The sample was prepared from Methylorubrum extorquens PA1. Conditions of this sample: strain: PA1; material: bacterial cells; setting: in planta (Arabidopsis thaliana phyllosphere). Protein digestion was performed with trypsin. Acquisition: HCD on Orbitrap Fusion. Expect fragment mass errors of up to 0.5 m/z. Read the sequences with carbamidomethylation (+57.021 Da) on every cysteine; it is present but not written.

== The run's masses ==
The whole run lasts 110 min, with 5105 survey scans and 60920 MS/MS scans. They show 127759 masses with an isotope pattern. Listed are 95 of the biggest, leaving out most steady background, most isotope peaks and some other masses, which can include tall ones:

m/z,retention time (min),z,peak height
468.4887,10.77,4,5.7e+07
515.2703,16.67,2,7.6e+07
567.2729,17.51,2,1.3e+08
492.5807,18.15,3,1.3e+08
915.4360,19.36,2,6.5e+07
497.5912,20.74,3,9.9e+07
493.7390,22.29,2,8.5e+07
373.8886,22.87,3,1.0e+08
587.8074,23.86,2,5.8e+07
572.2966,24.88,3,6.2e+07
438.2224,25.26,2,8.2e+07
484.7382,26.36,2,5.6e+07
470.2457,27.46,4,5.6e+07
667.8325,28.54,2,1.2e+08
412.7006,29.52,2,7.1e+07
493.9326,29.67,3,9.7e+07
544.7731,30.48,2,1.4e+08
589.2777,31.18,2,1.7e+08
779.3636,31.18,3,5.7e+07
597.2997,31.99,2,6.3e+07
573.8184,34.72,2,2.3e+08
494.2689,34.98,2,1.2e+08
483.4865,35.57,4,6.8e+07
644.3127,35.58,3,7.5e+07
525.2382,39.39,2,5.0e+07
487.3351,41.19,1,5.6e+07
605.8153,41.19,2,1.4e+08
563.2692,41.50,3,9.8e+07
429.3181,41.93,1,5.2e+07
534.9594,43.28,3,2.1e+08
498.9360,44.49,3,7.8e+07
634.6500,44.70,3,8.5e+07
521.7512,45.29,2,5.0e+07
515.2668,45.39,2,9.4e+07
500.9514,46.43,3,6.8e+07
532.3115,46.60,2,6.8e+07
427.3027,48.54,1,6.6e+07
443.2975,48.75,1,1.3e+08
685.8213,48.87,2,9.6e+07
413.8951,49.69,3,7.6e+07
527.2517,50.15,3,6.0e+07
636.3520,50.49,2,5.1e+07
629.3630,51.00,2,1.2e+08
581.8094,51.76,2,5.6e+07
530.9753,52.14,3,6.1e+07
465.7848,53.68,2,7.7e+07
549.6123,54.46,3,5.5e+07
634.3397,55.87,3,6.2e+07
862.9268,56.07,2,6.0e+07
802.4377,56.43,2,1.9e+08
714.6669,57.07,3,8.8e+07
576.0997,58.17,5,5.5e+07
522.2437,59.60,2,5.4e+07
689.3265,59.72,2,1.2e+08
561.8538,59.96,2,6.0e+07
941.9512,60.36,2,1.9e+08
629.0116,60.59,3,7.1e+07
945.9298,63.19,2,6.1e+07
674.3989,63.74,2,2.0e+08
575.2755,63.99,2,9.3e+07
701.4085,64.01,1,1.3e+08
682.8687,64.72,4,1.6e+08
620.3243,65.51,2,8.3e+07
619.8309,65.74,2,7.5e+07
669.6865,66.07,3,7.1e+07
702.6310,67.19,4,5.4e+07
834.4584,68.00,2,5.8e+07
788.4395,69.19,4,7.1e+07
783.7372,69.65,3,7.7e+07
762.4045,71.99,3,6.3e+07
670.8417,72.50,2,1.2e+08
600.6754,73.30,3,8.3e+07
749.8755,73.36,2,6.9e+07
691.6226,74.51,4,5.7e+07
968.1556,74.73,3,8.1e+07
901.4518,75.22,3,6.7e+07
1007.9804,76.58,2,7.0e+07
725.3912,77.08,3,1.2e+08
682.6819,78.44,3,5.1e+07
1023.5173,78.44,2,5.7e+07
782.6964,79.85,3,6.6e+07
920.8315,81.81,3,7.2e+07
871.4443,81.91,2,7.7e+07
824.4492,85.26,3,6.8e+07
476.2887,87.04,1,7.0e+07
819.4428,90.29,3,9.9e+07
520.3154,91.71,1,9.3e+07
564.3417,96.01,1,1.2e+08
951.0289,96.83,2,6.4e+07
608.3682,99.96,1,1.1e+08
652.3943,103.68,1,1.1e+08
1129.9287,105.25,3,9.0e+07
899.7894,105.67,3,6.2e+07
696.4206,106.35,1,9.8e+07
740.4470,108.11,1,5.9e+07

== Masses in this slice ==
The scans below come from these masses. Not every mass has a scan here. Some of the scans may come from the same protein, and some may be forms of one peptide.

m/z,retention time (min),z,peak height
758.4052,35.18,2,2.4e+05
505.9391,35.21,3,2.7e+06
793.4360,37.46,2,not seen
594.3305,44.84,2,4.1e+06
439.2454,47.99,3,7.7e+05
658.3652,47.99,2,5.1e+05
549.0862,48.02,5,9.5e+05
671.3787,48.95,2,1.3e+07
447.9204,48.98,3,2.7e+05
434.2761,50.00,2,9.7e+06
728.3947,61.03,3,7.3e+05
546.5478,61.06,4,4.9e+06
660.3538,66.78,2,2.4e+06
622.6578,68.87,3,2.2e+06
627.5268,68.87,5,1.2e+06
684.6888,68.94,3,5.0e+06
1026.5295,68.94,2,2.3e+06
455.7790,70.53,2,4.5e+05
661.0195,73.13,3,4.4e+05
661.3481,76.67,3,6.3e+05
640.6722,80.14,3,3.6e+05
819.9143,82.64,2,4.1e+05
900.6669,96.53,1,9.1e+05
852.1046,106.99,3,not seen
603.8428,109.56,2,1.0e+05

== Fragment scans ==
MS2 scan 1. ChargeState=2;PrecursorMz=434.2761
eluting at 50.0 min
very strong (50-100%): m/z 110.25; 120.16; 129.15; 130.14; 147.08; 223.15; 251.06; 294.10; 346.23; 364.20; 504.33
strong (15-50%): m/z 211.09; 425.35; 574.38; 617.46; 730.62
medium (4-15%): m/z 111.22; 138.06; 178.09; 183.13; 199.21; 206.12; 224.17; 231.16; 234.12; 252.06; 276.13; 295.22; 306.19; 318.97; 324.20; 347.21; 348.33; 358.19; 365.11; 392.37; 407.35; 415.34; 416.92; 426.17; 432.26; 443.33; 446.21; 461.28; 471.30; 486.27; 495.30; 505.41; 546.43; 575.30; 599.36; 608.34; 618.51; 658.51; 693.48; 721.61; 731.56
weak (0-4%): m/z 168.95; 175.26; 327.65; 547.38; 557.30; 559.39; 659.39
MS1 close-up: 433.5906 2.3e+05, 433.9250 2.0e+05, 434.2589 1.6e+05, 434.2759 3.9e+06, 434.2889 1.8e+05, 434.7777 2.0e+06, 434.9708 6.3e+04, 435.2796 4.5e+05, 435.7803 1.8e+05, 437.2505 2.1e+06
Assignments: a2 at 223.15 | imm(F) at 120.16 | b3-H2O at 346.23 | b2 at 251.06 | y1 at 147.08 | b3 at 364.20 | y1-H2O at 129.15 | y2 at 294.10 | y4 at 504.33 | b5 at 574.38 | y5 at 617.46 | precursor-H2O++ at 425.35 | y6 at 730.62 | y4 M+1 at 505.41 | y2-H2O at 276.13 | b4 at 461.28 | y5-H2O at 599.36 | y5 M+1 at 618.51 | b5 M+1 at 575.30 | b3 M+1 at 365.11 | b4-H2O at 443.33 | y4-H2O at 486.27 | y6 M+1 at 731.56 | y3 at 407.35 | a6 at 693.48
Putative peptide: HILPLFK - secure
Protein: Molybdate or tungstate transport (modB, A0A2N9AQE1, Methylorubrum extorquens)

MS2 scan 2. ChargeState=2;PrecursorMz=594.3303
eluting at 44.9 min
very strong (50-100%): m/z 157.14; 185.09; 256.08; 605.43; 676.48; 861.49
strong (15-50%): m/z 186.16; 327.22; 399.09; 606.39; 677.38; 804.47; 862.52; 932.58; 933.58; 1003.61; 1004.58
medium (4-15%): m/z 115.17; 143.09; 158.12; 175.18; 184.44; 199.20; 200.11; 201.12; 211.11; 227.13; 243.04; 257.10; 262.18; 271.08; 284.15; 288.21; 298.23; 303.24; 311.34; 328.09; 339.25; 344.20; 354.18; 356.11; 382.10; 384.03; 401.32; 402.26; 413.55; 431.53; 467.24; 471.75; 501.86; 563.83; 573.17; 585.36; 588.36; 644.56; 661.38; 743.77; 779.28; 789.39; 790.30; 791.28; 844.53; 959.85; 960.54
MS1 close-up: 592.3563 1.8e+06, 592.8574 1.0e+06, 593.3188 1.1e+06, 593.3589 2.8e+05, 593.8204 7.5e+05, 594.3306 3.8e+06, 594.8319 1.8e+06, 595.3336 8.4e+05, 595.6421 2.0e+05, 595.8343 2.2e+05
Assignments: y5 at 605.43 | a2 or y1-H2O at 157.14 | y8 at 861.49 | b3 at 256.08 | b2 at 185.09 | y6 at 676.48 | y9 at 932.58 | y10 at 1003.61 | y7 at 804.47 | y5 M+1 at 606.39 | y8 M+1 at 862.52 | b4 at 327.22 | y6 M+1 at 677.38 | y10 M+1 at 1004.58 | y9 M+1 at 933.58 | y2 at 262.18 | a5 at 356.11 | y9++ at 467.24 | y5-NH3 at 588.36 | precursor-H2O++ at 585.36 | y8-NH3 at 844.53 | y1 at 175.18 | y3-NH3 at 344.20
Putative peptide: AIAAGQAPFVSR - secure
Protein: Molybdate or tungstate transport (modB, A0A2N9AQE1, Methylorubrum extorquens)

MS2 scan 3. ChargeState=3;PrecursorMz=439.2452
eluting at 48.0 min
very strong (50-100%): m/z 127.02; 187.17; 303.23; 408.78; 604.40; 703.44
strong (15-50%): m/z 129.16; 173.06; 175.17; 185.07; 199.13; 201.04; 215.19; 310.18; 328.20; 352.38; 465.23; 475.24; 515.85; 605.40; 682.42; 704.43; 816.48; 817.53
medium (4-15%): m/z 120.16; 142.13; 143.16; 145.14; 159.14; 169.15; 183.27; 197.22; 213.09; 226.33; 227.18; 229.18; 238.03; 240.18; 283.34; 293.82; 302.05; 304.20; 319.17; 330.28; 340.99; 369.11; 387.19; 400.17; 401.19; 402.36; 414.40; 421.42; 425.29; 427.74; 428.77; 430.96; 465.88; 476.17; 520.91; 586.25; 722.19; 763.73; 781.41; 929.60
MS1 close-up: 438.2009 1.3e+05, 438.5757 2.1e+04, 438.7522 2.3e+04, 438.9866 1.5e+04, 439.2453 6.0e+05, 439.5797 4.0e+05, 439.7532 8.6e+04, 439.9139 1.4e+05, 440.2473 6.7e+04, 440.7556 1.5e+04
Assignments: y2 at 303.23 | y7++ at 408.78 | y5 at 604.40 | y6 at 703.44 | y7 at 816.48 | y6 M+1 at 704.43 | y1 at 175.17 | y6++ at 352.38 | y9++ at 515.85 | y4 at 475.24 | b2 at 173.06 | y8++ at 465.23 | y7 M+1 at 817.53 | y5 M+1 at 605.40 | b8++ at 421.42 | b4-H2O at 369.11 | a2 at 145.14 | y8 at 929.60 | y4 M+1 at 476.17 | b4 at 387.19
Putative peptide: GDLTILVEGDKR - secure
Protein: Molybdate or tungstate transport (modB, A0A2N9AQE1, Methylorubrum extorquens)

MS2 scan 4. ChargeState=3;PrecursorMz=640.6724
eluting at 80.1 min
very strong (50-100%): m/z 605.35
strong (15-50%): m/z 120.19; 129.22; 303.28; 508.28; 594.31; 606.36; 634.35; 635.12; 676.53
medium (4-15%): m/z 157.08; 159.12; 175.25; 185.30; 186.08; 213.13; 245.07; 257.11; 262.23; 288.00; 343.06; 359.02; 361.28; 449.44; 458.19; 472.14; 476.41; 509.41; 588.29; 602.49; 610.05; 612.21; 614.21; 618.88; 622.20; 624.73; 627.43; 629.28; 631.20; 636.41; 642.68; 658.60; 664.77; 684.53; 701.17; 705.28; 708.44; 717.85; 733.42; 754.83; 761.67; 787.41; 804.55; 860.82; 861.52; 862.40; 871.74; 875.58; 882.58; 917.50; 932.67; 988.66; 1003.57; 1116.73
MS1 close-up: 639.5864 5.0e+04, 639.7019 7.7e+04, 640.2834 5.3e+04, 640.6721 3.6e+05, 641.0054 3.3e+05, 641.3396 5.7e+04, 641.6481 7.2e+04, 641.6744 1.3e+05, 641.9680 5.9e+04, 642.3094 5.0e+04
Against scan 2, this peptide measures about 732.35 Da heavier. Shared peaks include scan 2's y1, y2, y6, y8, y9 and y10. Moved by the same mass: scan 2's b2 to 917.50 (b9 here), b3 to 988.66 (b10 here).
Assignments: y5 or b6 at 605.35 | precursor-H2O+++ at 635.12 | y6 at 676.53 | a2 at 129.22 | y5++ or b6++ at 303.28 | imm(F) at 120.19 | y4 at 508.28 | y12++ at 594.31 | y7 or b8 at 804.55 | y17++ at 882.58 | y9 at 932.67 | y10 at 1003.57 | b14++ or y13++ at 658.60 | b9 at 917.50 | b2 at 157.08 | y8 at 861.52 | b5 at 458.19 | y3 at 361.28 | b7 at 733.42 | b10 at 988.66 | y2 at 262.23 | y1 at 175.25
Putative peptide: GVDDAFKAIAAGQAPFVSR - secure
Protein: Molybdate or tungstate transport (modB, A0A2N9AQE1, Methylorubrum extorquens)

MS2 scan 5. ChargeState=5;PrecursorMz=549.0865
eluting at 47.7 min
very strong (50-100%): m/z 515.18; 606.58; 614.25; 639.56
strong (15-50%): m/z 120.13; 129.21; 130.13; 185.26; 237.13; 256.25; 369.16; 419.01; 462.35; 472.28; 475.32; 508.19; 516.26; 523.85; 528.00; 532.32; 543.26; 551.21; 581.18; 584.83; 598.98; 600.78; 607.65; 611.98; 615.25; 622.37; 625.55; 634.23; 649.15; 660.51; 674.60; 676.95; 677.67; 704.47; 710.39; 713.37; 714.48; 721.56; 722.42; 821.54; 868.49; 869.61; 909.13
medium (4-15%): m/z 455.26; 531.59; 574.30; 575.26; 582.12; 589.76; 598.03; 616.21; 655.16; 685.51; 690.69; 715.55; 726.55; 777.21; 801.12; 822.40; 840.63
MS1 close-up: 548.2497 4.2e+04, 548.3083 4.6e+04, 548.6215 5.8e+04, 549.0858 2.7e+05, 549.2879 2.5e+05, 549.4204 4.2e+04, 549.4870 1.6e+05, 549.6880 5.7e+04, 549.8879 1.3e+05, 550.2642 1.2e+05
Assignments: y16+++ at 606.58 | b5 at 515.18 | y17+++ at 639.56 | b6 at 614.25 | a1 or y1-H2O at 129.21 | b7 at 713.37 | y6 at 622.37 | y16++ at 909.13 | y5 at 551.21 | b5 M+1 at 516.26 | b6 M+1 at 615.25 | imm(F) at 120.13 | y8 at 868.49 | y15++ at 840.63
Putative peptide: RGDADVVLVHDRPAEDKFVAEGFAK - secure
Protein: Molybdate or tungstate transport (modB, A0A2N9AQE1, Methylorubrum extorquens)

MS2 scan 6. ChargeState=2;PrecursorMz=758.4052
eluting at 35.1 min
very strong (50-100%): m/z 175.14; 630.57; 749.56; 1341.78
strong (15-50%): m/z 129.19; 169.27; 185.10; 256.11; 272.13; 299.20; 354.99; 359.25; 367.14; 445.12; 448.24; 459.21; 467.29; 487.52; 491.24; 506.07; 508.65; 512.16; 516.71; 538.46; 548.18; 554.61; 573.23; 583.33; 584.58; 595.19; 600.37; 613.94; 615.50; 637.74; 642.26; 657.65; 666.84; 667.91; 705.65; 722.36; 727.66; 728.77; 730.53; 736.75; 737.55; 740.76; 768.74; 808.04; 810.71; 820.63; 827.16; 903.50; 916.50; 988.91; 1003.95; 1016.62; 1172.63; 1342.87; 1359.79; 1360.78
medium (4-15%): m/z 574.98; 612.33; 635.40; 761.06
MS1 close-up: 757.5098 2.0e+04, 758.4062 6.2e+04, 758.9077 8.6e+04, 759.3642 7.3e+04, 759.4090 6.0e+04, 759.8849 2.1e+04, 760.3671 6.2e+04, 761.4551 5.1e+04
Relative to scan 2, the neutral mass is about 328.15 Da heavier. Recurring here: that scan's b2, b3 and y1.
Assignments: y1 at 175.14 | b14 at 1341.78 | precursor-H2O++ at 749.56 | y13++ at 666.84 | b2 at 185.10 | y5-NH3 at 573.23 | b6 at 512.16 | b13++ at 613.94 | y8++ at 467.29 | b3 at 256.11 | a4 at 299.20 | y11-NH3 at 1172.63 | y2-H2O at 272.13 | b7 at 583.33 | b14 M+1 at 1342.87
Putative peptide: AIAAGQAPFVSRGDR - secure
Protein: Molybdate or tungstate transport (modB, A0A2N9AQE1, Methylorubrum extorquens)

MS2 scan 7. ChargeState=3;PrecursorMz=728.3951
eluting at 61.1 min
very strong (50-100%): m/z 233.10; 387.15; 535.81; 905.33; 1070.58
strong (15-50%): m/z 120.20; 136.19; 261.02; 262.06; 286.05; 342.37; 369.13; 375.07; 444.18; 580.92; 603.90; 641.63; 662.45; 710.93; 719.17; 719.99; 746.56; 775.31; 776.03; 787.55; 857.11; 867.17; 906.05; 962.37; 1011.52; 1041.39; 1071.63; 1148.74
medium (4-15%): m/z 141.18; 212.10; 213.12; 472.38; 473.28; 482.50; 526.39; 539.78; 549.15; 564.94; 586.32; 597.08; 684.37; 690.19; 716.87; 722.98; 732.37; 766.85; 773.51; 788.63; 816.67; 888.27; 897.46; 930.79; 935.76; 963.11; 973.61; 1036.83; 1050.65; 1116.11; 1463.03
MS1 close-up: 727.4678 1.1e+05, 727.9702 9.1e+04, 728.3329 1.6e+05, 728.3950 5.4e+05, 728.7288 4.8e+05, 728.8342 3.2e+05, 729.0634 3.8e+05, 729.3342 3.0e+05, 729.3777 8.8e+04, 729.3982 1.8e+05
Assignments: a2 at 233.10 | y16++ or b8-NH3 at 905.33 | y14++ at 775.31 | y17++ at 962.37 | y4 at 444.18 | b2 at 261.02 | b3 at 375.07 | y17+++ at 641.63 | y13++ at 746.56 | y16+++ at 603.90
Putative peptide: LFNPYGVMLVNPEKHPTVK - secure
Protein: Molybdate or tungstate transport (modB, A0A2N9AQE1, Methylorubrum extorquens)

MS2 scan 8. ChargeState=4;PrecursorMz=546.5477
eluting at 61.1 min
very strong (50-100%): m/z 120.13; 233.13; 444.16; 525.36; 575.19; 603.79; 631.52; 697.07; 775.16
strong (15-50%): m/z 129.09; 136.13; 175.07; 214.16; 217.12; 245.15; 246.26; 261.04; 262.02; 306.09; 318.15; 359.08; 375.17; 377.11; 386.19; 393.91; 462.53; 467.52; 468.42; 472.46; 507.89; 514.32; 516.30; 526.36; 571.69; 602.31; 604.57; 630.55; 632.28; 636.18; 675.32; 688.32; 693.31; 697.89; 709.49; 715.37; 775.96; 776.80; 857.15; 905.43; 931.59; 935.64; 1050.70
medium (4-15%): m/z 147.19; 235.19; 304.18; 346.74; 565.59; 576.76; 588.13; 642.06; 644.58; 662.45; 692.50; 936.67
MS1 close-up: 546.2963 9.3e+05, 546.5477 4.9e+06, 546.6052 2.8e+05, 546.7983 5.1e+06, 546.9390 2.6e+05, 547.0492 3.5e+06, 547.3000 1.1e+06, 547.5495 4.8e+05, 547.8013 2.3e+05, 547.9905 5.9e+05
Same neutral mass as scan 7, at another charge and at about the same time. Shared peaks include scan 7's b2, b3, y4, y14++ and y16+++.
Assignments: y16+++ at 603.79 | y14++ at 775.16 | y12++ at 697.07 | a2 at 233.13 | imm(F) at 120.13 | y11++ at 631.52 | y10++ at 575.19 | y4 at 444.16 | y9++ at 525.36 | y8 at 935.64 | b2 at 261.04 | imm(Y) at 136.13 | y16++ or b8-NH3 at 905.43 | y8++ at 468.42 | y6 at 709.49 | b3 at 375.17 | y1-H2O at 129.09 | b6-NH3 at 675.32 | y8 M+1 at 936.67 | y1 at 147.19
Putative peptide: LFNPYGVMLVNPEKHPTVK - secure
Protein: Molybdate or tungstate transport (modB, A0A2N9AQE1, Methylorubrum extorquens)

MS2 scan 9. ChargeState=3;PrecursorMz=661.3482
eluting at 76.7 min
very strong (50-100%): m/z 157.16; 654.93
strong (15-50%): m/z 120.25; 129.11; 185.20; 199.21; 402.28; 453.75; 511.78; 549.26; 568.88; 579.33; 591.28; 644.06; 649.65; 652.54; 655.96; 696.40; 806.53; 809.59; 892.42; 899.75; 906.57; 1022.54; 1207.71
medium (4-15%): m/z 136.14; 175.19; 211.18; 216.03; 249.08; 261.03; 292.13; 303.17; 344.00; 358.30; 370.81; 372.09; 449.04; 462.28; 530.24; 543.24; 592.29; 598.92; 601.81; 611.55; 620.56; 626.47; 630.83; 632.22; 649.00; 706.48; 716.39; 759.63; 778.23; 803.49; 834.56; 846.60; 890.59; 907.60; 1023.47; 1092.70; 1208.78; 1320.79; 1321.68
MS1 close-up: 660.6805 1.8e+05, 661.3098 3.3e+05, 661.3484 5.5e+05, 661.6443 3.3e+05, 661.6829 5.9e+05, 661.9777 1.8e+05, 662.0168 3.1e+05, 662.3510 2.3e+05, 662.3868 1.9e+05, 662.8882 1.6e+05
Assignments: a2 at 157.16 | y4 at 402.28 | y8++ at 453.75 | y8 at 906.57 | y6 at 696.40 | b2 at 185.20 | y16++ at 899.75 | y11 at 1207.71 | y5 at 549.26 | y1-H2O at 129.11 | y14++ at 806.53 | imm(F) at 120.25 | y7 at 809.59 | b12++ at 644.06 | y12 at 1320.79 | imm(Y) at 136.14 | y10 at 1092.70 | y12 M+1 at 1321.68 | y11 M+1 at 1208.78 | b8 or y16-H2O++ at 890.59 | y8 M+1 at 907.60
Putative peptide: AIADYKIN[Deamidated]GEPLFFPSAK - secure
Protein: Molybdate or tungstate transport (modB, A0A2N9AQE1, Methylorubrum extorquens)

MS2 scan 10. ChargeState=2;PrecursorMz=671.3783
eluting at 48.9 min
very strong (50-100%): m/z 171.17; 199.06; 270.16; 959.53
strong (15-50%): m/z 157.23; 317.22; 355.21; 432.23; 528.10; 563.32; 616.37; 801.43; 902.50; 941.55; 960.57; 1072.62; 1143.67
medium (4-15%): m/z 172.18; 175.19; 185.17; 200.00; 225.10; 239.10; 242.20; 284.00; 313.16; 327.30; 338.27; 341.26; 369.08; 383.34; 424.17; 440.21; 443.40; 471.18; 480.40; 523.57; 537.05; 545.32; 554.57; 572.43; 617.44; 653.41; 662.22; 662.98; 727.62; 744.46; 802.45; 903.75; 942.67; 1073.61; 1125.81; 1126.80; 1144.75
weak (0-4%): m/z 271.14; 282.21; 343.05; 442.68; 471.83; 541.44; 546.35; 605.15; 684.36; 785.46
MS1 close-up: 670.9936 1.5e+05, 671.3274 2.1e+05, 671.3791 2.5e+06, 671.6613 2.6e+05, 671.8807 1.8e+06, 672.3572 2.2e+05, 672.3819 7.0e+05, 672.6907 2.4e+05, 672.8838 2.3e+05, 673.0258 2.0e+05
Assignments: y10 at 959.53 | b3 at 270.16 | b2 at 199.06 | a2 at 171.17 | y8 at 801.43 | y10 M+1 at 960.57 | y6 at 616.37 | y12 at 1143.67 | y9 at 902.50 | y12-H2O++ at 563.32 | y11 at 1072.62 | a4 at 355.21 | y10-H2O at 941.55 | y1-H2O at 157.23 | y3 at 317.22 | y4 at 432.23 | y8 M+1 at 802.45 | y5 at 545.32 | y11++ at 537.05 | y12 M+1 at 1144.75 | y7 at 744.46 | y10++ at 480.40 | y1 at 175.19 | y10-H2O M+1 at 942.67 | y11 M+1 at 1073.61 | b5 at 440.21 | b4 at 383.34 | y12++ at 572.43 | a3 at 242.20 | y6 M+1 at 617.44 | b6 at 541.44 | y5 M+1 at 546.35
Putative peptide: VVALGTGQALDAAR - secure
Protein: Molybdate or tungstate transport (modB, A0A2N9AQE1, Methylorubrum extorquens)

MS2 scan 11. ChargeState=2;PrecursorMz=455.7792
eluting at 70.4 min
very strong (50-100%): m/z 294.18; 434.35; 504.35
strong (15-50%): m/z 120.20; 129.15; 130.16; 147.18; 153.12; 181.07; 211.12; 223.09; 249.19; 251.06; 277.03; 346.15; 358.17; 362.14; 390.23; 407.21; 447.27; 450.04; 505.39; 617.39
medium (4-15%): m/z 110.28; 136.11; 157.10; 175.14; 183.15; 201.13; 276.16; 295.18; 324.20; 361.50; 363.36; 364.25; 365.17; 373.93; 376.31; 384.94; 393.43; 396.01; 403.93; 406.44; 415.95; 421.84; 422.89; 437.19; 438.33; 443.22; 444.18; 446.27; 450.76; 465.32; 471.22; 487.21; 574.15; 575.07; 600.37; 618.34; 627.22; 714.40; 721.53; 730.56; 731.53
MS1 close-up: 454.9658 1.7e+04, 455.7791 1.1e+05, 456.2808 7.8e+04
Against scan 1, the neutral mass is about 43.01 Da heavier. Shared peaks include scan 1's y1, y4, y5 and y6.
Assignments: y2 or b2 at 294.18 | y4 at 504.35 | b1 at 181.07 | y1 at 147.18 | y1-H2O at 129.15 | imm(F) at 120.20 | a1 at 153.12 | y5 at 617.39 | precursor-H2O++ at 447.27 | y3-NH3 or b3-NH3 at 390.23 | b3 or y3 at 407.21 | y4 M+1 at 505.39 | y6 at 730.56 | b2-H2O or y2-H2O at 276.16 | y5 M+1 at 618.34 | y6 M+1 at 731.53
Putative peptide: [Carbamyl]-HILPLFK - probable
Protein: Molybdate or tungstate transport (modB, A0A2N9AQE1, Methylorubrum extorquens)

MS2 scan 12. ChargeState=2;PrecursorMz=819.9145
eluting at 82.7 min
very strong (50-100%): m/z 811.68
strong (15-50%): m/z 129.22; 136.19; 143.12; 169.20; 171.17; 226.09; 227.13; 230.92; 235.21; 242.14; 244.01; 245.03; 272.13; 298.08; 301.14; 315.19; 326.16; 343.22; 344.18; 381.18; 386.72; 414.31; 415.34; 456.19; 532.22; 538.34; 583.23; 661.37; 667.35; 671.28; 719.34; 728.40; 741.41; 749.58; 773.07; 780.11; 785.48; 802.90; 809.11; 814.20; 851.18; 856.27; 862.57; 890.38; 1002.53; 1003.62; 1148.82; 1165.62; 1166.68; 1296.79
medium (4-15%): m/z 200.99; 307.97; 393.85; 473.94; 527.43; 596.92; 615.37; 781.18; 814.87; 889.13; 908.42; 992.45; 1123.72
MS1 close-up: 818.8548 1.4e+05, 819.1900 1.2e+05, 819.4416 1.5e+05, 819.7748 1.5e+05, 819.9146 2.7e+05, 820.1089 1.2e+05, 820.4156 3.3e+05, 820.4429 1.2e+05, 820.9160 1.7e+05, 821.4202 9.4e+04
Assignments: precursor-NH3++ at 811.68 | b2 or y2 at 244.01 | y3 at 301.14 | y10++ at 583.23 | b3 at 343.22 | b3-NH3 at 326.16 | b2-H2O or y2-H2O at 226.09 | imm(Y) at 136.19 | y9 at 1002.53 | y4 at 414.31 | a3 at 315.19 | y10 at 1165.62 | y11 at 1296.79 | b4-H2O at 456.19 | y5 at 527.43 | b4 at 473.94
Putative peptide: QDVMYNDFVLIGPK - secure
Protein: Molybdate or tungstate transport (modB, A0A2N9AQE1, Methylorubrum extorquens)

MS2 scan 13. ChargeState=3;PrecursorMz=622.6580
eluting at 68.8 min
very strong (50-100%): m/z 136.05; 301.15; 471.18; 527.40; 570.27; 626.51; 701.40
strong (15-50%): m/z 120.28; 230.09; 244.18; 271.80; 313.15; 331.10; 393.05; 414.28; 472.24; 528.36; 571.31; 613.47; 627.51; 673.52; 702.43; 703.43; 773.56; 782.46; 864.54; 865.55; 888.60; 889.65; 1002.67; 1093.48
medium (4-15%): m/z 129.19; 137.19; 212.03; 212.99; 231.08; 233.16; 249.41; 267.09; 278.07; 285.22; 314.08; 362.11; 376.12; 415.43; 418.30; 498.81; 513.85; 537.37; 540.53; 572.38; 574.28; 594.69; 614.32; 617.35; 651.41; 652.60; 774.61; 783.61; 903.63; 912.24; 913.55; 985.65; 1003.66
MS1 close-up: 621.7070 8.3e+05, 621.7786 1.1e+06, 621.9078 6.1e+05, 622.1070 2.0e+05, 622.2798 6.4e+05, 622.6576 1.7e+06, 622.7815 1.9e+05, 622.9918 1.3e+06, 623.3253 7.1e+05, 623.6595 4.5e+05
Relative to scan 12, the neutral mass is about 227.14 Da heavier. The peaks in common include that scan's y3, y4, y5 and y9. Moved by the same mass: that scan's b3 to 570.27 (b5 here), b4 to 701.40 (b6 here).
Assignments: imm(Y) at 136.05 | b5 at 570.27 | b6 at 701.40 | y6 at 626.51 | y3 at 301.15 | b4 at 471.18 | y5 at 527.40 | b6 M+1 at 702.43 | imm(F) at 120.28 | y7 at 773.56 | y4 at 414.28 | y8 at 888.60 | b5 M+1 at 571.31 | b7 at 864.54 | b4 M+1 at 472.24 | y9 at 1002.67 | y5 M+1 at 528.36 | y2 at 244.18 | b7 M+1 at 865.55 | y6 M+1 at 627.51 | b9 at 1093.48 | y7 M+1 at 774.61 | y1-H2O at 129.19 | y9 M+1 at 1003.66 | y4 M+1 at 415.43
Putative peptide: ARQDVMYNDFVLIGPK - secure
Protein: a variant or close relative of Molybdate or tungstate transport (modB, A0A2N9AQE1, Methylorubrum extorquens)

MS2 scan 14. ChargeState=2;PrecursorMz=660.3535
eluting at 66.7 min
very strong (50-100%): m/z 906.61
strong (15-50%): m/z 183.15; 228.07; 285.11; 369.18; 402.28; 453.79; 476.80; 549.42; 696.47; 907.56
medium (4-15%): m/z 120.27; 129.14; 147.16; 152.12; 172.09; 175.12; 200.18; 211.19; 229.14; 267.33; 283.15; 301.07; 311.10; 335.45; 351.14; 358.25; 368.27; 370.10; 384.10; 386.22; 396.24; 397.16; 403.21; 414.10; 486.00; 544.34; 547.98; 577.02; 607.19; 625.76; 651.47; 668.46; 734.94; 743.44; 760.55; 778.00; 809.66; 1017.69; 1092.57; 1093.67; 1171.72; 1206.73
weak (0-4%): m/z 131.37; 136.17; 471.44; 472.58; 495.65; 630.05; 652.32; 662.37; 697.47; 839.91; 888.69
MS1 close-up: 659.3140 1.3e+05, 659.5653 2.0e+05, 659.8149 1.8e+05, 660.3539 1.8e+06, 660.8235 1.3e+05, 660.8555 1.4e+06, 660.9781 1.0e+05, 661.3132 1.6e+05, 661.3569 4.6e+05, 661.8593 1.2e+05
Against scan 9, this peptide measures about 662.33 Da lighter. Recurring here: scan 9's y4, y5, y6, y7, y8, y8++ and y10.
Assignments: y8 at 906.61 | y4 at 402.28 | b2 at 228.07 | y8++ at 453.79 | y8 M+1 at 907.56 | y5 at 549.42 | b3 at 285.11 | y6 at 696.47 | b2-NH3 at 211.19 | y4 M+1 at 403.21 | y10 at 1092.57 | precursor-H2O++ at 651.47 | b4 at 414.10 | b3-H2O at 267.33 | y10 M+1 at 1093.67 | y11 at 1206.73 | b4-NH3 at 397.16 | a7 at 743.44 | b6-NH3 at 607.19 | y1-H2O at 129.14 | b4-H2O at 396.24 | y7 at 809.66 | imm(F) at 120.27 | a4 at 386.22 | y1 at 147.16 | y9-H2O at 1017.69 | y6 M+1 at 697.47
Putative peptide: INGEPLFFPSAK - secure
Protein: Molybdate or tungstate transport (modB, A0A2N9AQE1, Methylorubrum extorquens)

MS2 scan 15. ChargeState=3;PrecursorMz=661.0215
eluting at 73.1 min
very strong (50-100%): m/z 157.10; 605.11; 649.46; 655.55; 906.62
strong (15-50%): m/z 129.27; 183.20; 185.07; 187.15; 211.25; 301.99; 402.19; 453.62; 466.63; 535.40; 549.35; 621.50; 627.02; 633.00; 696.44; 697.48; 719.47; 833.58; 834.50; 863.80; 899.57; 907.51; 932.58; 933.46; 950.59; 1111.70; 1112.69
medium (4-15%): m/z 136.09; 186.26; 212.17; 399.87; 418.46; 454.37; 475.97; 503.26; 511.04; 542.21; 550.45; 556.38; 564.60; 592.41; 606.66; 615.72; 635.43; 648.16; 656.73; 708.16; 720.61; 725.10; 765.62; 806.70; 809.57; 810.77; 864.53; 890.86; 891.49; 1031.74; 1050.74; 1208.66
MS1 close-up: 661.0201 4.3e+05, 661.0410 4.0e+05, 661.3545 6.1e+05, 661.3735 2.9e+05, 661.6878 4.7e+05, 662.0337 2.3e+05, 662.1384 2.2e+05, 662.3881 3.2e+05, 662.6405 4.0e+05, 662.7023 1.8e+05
Against scan 9, this peptide measures about 0.98 Da lighter. Shared peaks include scan 9's b2, y4, y5, y6, y7 and y8.
Assignments: a2 at 157.10 | y8 at 906.62 | y4 at 402.19 | y8 M+1 at 907.51 | b2 at 185.07 | y5 at 549.35 | y6 at 696.44 | y15++ at 863.80 | y5 M+1 at 550.45 | y7 at 809.57 | imm(Y) at 136.09 | b13-H2O++ at 708.16
Putative peptide: AIADYKINGEPLFFPSAK - probable
Protein: Molybdate or tungstate transport (modB, A0A2N9AQE1, Methylorubrum extorquens)

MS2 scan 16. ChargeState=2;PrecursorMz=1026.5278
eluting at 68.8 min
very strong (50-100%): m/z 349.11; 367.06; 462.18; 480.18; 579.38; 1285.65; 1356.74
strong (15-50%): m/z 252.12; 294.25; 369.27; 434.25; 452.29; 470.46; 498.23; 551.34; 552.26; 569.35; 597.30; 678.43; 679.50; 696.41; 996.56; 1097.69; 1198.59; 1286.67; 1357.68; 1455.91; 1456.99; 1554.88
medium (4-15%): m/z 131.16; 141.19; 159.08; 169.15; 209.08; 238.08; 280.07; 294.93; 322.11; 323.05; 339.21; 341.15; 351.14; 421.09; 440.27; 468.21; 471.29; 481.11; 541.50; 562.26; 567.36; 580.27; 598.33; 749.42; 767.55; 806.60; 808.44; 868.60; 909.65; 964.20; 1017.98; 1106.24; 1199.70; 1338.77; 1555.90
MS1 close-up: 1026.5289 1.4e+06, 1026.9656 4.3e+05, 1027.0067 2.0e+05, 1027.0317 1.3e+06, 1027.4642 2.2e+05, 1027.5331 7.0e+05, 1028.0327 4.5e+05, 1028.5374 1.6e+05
Assignments: y13 at 1356.74 | b5-H2O at 480.18 | b6-H2O at 579.38 | y12 at 1285.65 | b4-H2O at 367.06 | y14 at 1455.91 | b7-H2O at 678.43 | b6 at 597.30 | y5 at 551.34 | b5 at 498.23 | y15 at 1554.88 | y13 M+1 at 1357.68 | y14 M+1 at 1456.99 | a5 at 470.46 | y12 M+1 at 1286.67 | y10 at 1097.69 | y9 at 996.56 | a6 at 569.35 | b7 at 696.41 | y11 at 1198.59 | y2 at 294.25 | b5-H2O M+1 at 481.11 | y15 M+1 at 1555.90 | b6-H2O M+1 at 580.27 | b2-H2O at 209.08 | y8 at 909.65 | y13-H2O at 1338.77 | y11 M+1 at 1199.70 | b3-H2O at 280.07 | b6 M+1 at 598.33 | y7 at 808.44 | b8 at 767.55 | b8-H2O at 749.42
Putative peptide: EPASIVVASTTSTEQSGLFK - secure
Protein: Molybdate or tungstate transport (modB, A0A2N9AQE1, Methylorubrum extorquens)

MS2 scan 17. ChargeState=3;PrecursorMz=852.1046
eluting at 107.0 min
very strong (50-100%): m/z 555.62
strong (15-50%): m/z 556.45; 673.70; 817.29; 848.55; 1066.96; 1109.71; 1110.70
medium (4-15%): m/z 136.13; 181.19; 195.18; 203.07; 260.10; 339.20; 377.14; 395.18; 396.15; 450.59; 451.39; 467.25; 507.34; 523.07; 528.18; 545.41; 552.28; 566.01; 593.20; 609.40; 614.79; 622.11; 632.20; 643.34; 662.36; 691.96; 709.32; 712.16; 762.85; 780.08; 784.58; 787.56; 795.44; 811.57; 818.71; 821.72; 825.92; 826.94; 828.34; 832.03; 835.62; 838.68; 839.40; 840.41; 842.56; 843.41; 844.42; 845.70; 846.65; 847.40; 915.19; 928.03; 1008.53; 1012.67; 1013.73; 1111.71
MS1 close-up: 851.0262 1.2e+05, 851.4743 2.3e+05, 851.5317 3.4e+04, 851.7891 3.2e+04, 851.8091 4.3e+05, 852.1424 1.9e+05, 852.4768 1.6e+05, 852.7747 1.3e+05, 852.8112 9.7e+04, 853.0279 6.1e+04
Assignments: no assignments
Putative peptide: no reliable match

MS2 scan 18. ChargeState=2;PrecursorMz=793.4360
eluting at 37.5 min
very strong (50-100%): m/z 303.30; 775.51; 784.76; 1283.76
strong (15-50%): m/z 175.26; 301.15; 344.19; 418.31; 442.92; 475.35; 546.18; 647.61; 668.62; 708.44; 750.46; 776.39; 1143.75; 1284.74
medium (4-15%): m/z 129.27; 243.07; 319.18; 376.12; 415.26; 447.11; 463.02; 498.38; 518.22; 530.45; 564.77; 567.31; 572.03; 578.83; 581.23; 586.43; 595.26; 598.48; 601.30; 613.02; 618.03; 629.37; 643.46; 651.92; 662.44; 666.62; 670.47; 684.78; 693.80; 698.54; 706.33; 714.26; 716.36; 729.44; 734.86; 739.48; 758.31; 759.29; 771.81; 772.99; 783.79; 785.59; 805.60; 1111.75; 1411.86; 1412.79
Compared with scan 3, the neutral mass is about 270.14 Da heavier. The peaks in common include scan 3's y1, y2 and y4.
Assignments: precursor-H2O++ at 784.76 | b12 at 1283.76 | y2 at 303.30 | b12 M+1 at 1284.74 | y3 at 418.31 | y1 at 175.26 | y4 at 475.35 | y10 at 1143.75 | a6 at 629.37 | b10 at 1111.75 | b13 at 1411.86 | a4 at 415.26 | b13 M+1 at 1412.79
Putative peptide: NRGDLTILVEGDKR - probable
Protein: Molybdate or tungstate transport (modB, A0A2N9AQE1, Methylorubrum extorquens)

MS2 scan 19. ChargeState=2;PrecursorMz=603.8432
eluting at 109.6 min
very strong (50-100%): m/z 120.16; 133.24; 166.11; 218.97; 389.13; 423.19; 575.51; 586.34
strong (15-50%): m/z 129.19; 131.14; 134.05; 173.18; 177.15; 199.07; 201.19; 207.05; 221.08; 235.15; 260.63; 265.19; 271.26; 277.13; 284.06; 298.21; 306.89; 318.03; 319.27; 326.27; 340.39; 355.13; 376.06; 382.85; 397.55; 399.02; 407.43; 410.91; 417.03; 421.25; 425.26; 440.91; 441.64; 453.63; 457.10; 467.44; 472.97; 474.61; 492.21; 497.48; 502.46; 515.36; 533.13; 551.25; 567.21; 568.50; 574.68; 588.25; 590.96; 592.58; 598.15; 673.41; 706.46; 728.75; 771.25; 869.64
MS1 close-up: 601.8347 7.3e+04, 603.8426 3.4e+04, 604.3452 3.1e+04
Assignments: b4 at 389.13 | y1 at 166.11 | b2 at 218.97 | b3 at 318.03 | b5 at 502.46 | y2 at 265.19 | b2-H2O at 201.19
Putative peptide: FAVAIPELTVF - secure
Protein: Class I SAM-dependent methyltransferase (KEC54_04235, A0AAX3WH51, Methylorubrum extorquens)

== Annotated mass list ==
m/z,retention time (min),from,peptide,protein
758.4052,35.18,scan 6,AIAAGQAPFVSRGDR,modB
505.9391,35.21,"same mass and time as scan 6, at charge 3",AIAAGQAPFVSRGDR,modB
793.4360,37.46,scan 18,NRGDLTILVEGDKR,modB
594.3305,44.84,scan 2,AIAAGQAPFVSR,modB
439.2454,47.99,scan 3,GDLTILVEGDKR,modB
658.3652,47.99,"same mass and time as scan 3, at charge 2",GDLTILVEGDKR,modB
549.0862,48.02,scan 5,RGDADVVLVHDRPAEDKFVAEGFAK,modB
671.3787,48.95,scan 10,VVALGTGQALDAAR,modB
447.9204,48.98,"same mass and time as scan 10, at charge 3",VVALGTGQALDAAR,modB
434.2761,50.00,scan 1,HILPLFK,modB
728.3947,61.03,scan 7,LFNPYGVMLVNPEKHPTVK,modB
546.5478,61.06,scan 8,LFNPYGVMLVNPEKHPTVK,modB
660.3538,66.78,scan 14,INGEPLFFPSAK,modB
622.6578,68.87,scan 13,ARQDVMYNDFVLIGPK,a variant or close relative of modB
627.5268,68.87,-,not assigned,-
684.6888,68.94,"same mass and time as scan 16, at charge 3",EPASIVVASTTSTEQSGLFK,modB
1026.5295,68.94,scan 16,EPASIVVASTTSTEQSGLFK,modB
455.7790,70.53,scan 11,[Carbamyl]-HILPLFK,modB
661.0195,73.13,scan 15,AIADYKINGEPLFFPSAK,modB
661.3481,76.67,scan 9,AIADYKIN[Deamidated]GEPLFFPSAK,modB
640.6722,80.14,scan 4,GVDDAFKAIAAGQAPFVSR,modB
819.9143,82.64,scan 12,QDVMYNDFVLIGPK,modB
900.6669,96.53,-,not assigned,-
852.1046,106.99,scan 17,not assigned,-
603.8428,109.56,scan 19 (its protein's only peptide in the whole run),FAVAIPELTVF,Class I SAM-dependent methyltransferase (A0AAX3WH51) (rests on one peptide)

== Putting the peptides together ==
- Scans 1, 2, 3, 4, 5, 6, 7, 8, 9, 10, 11, 12, 13, 14, 15, 16 and 18: 14 peptides of Molybdate or tungstate transport (modB, A0A2N9AQE1, Methylorubrum extorquens) or of its close relatives.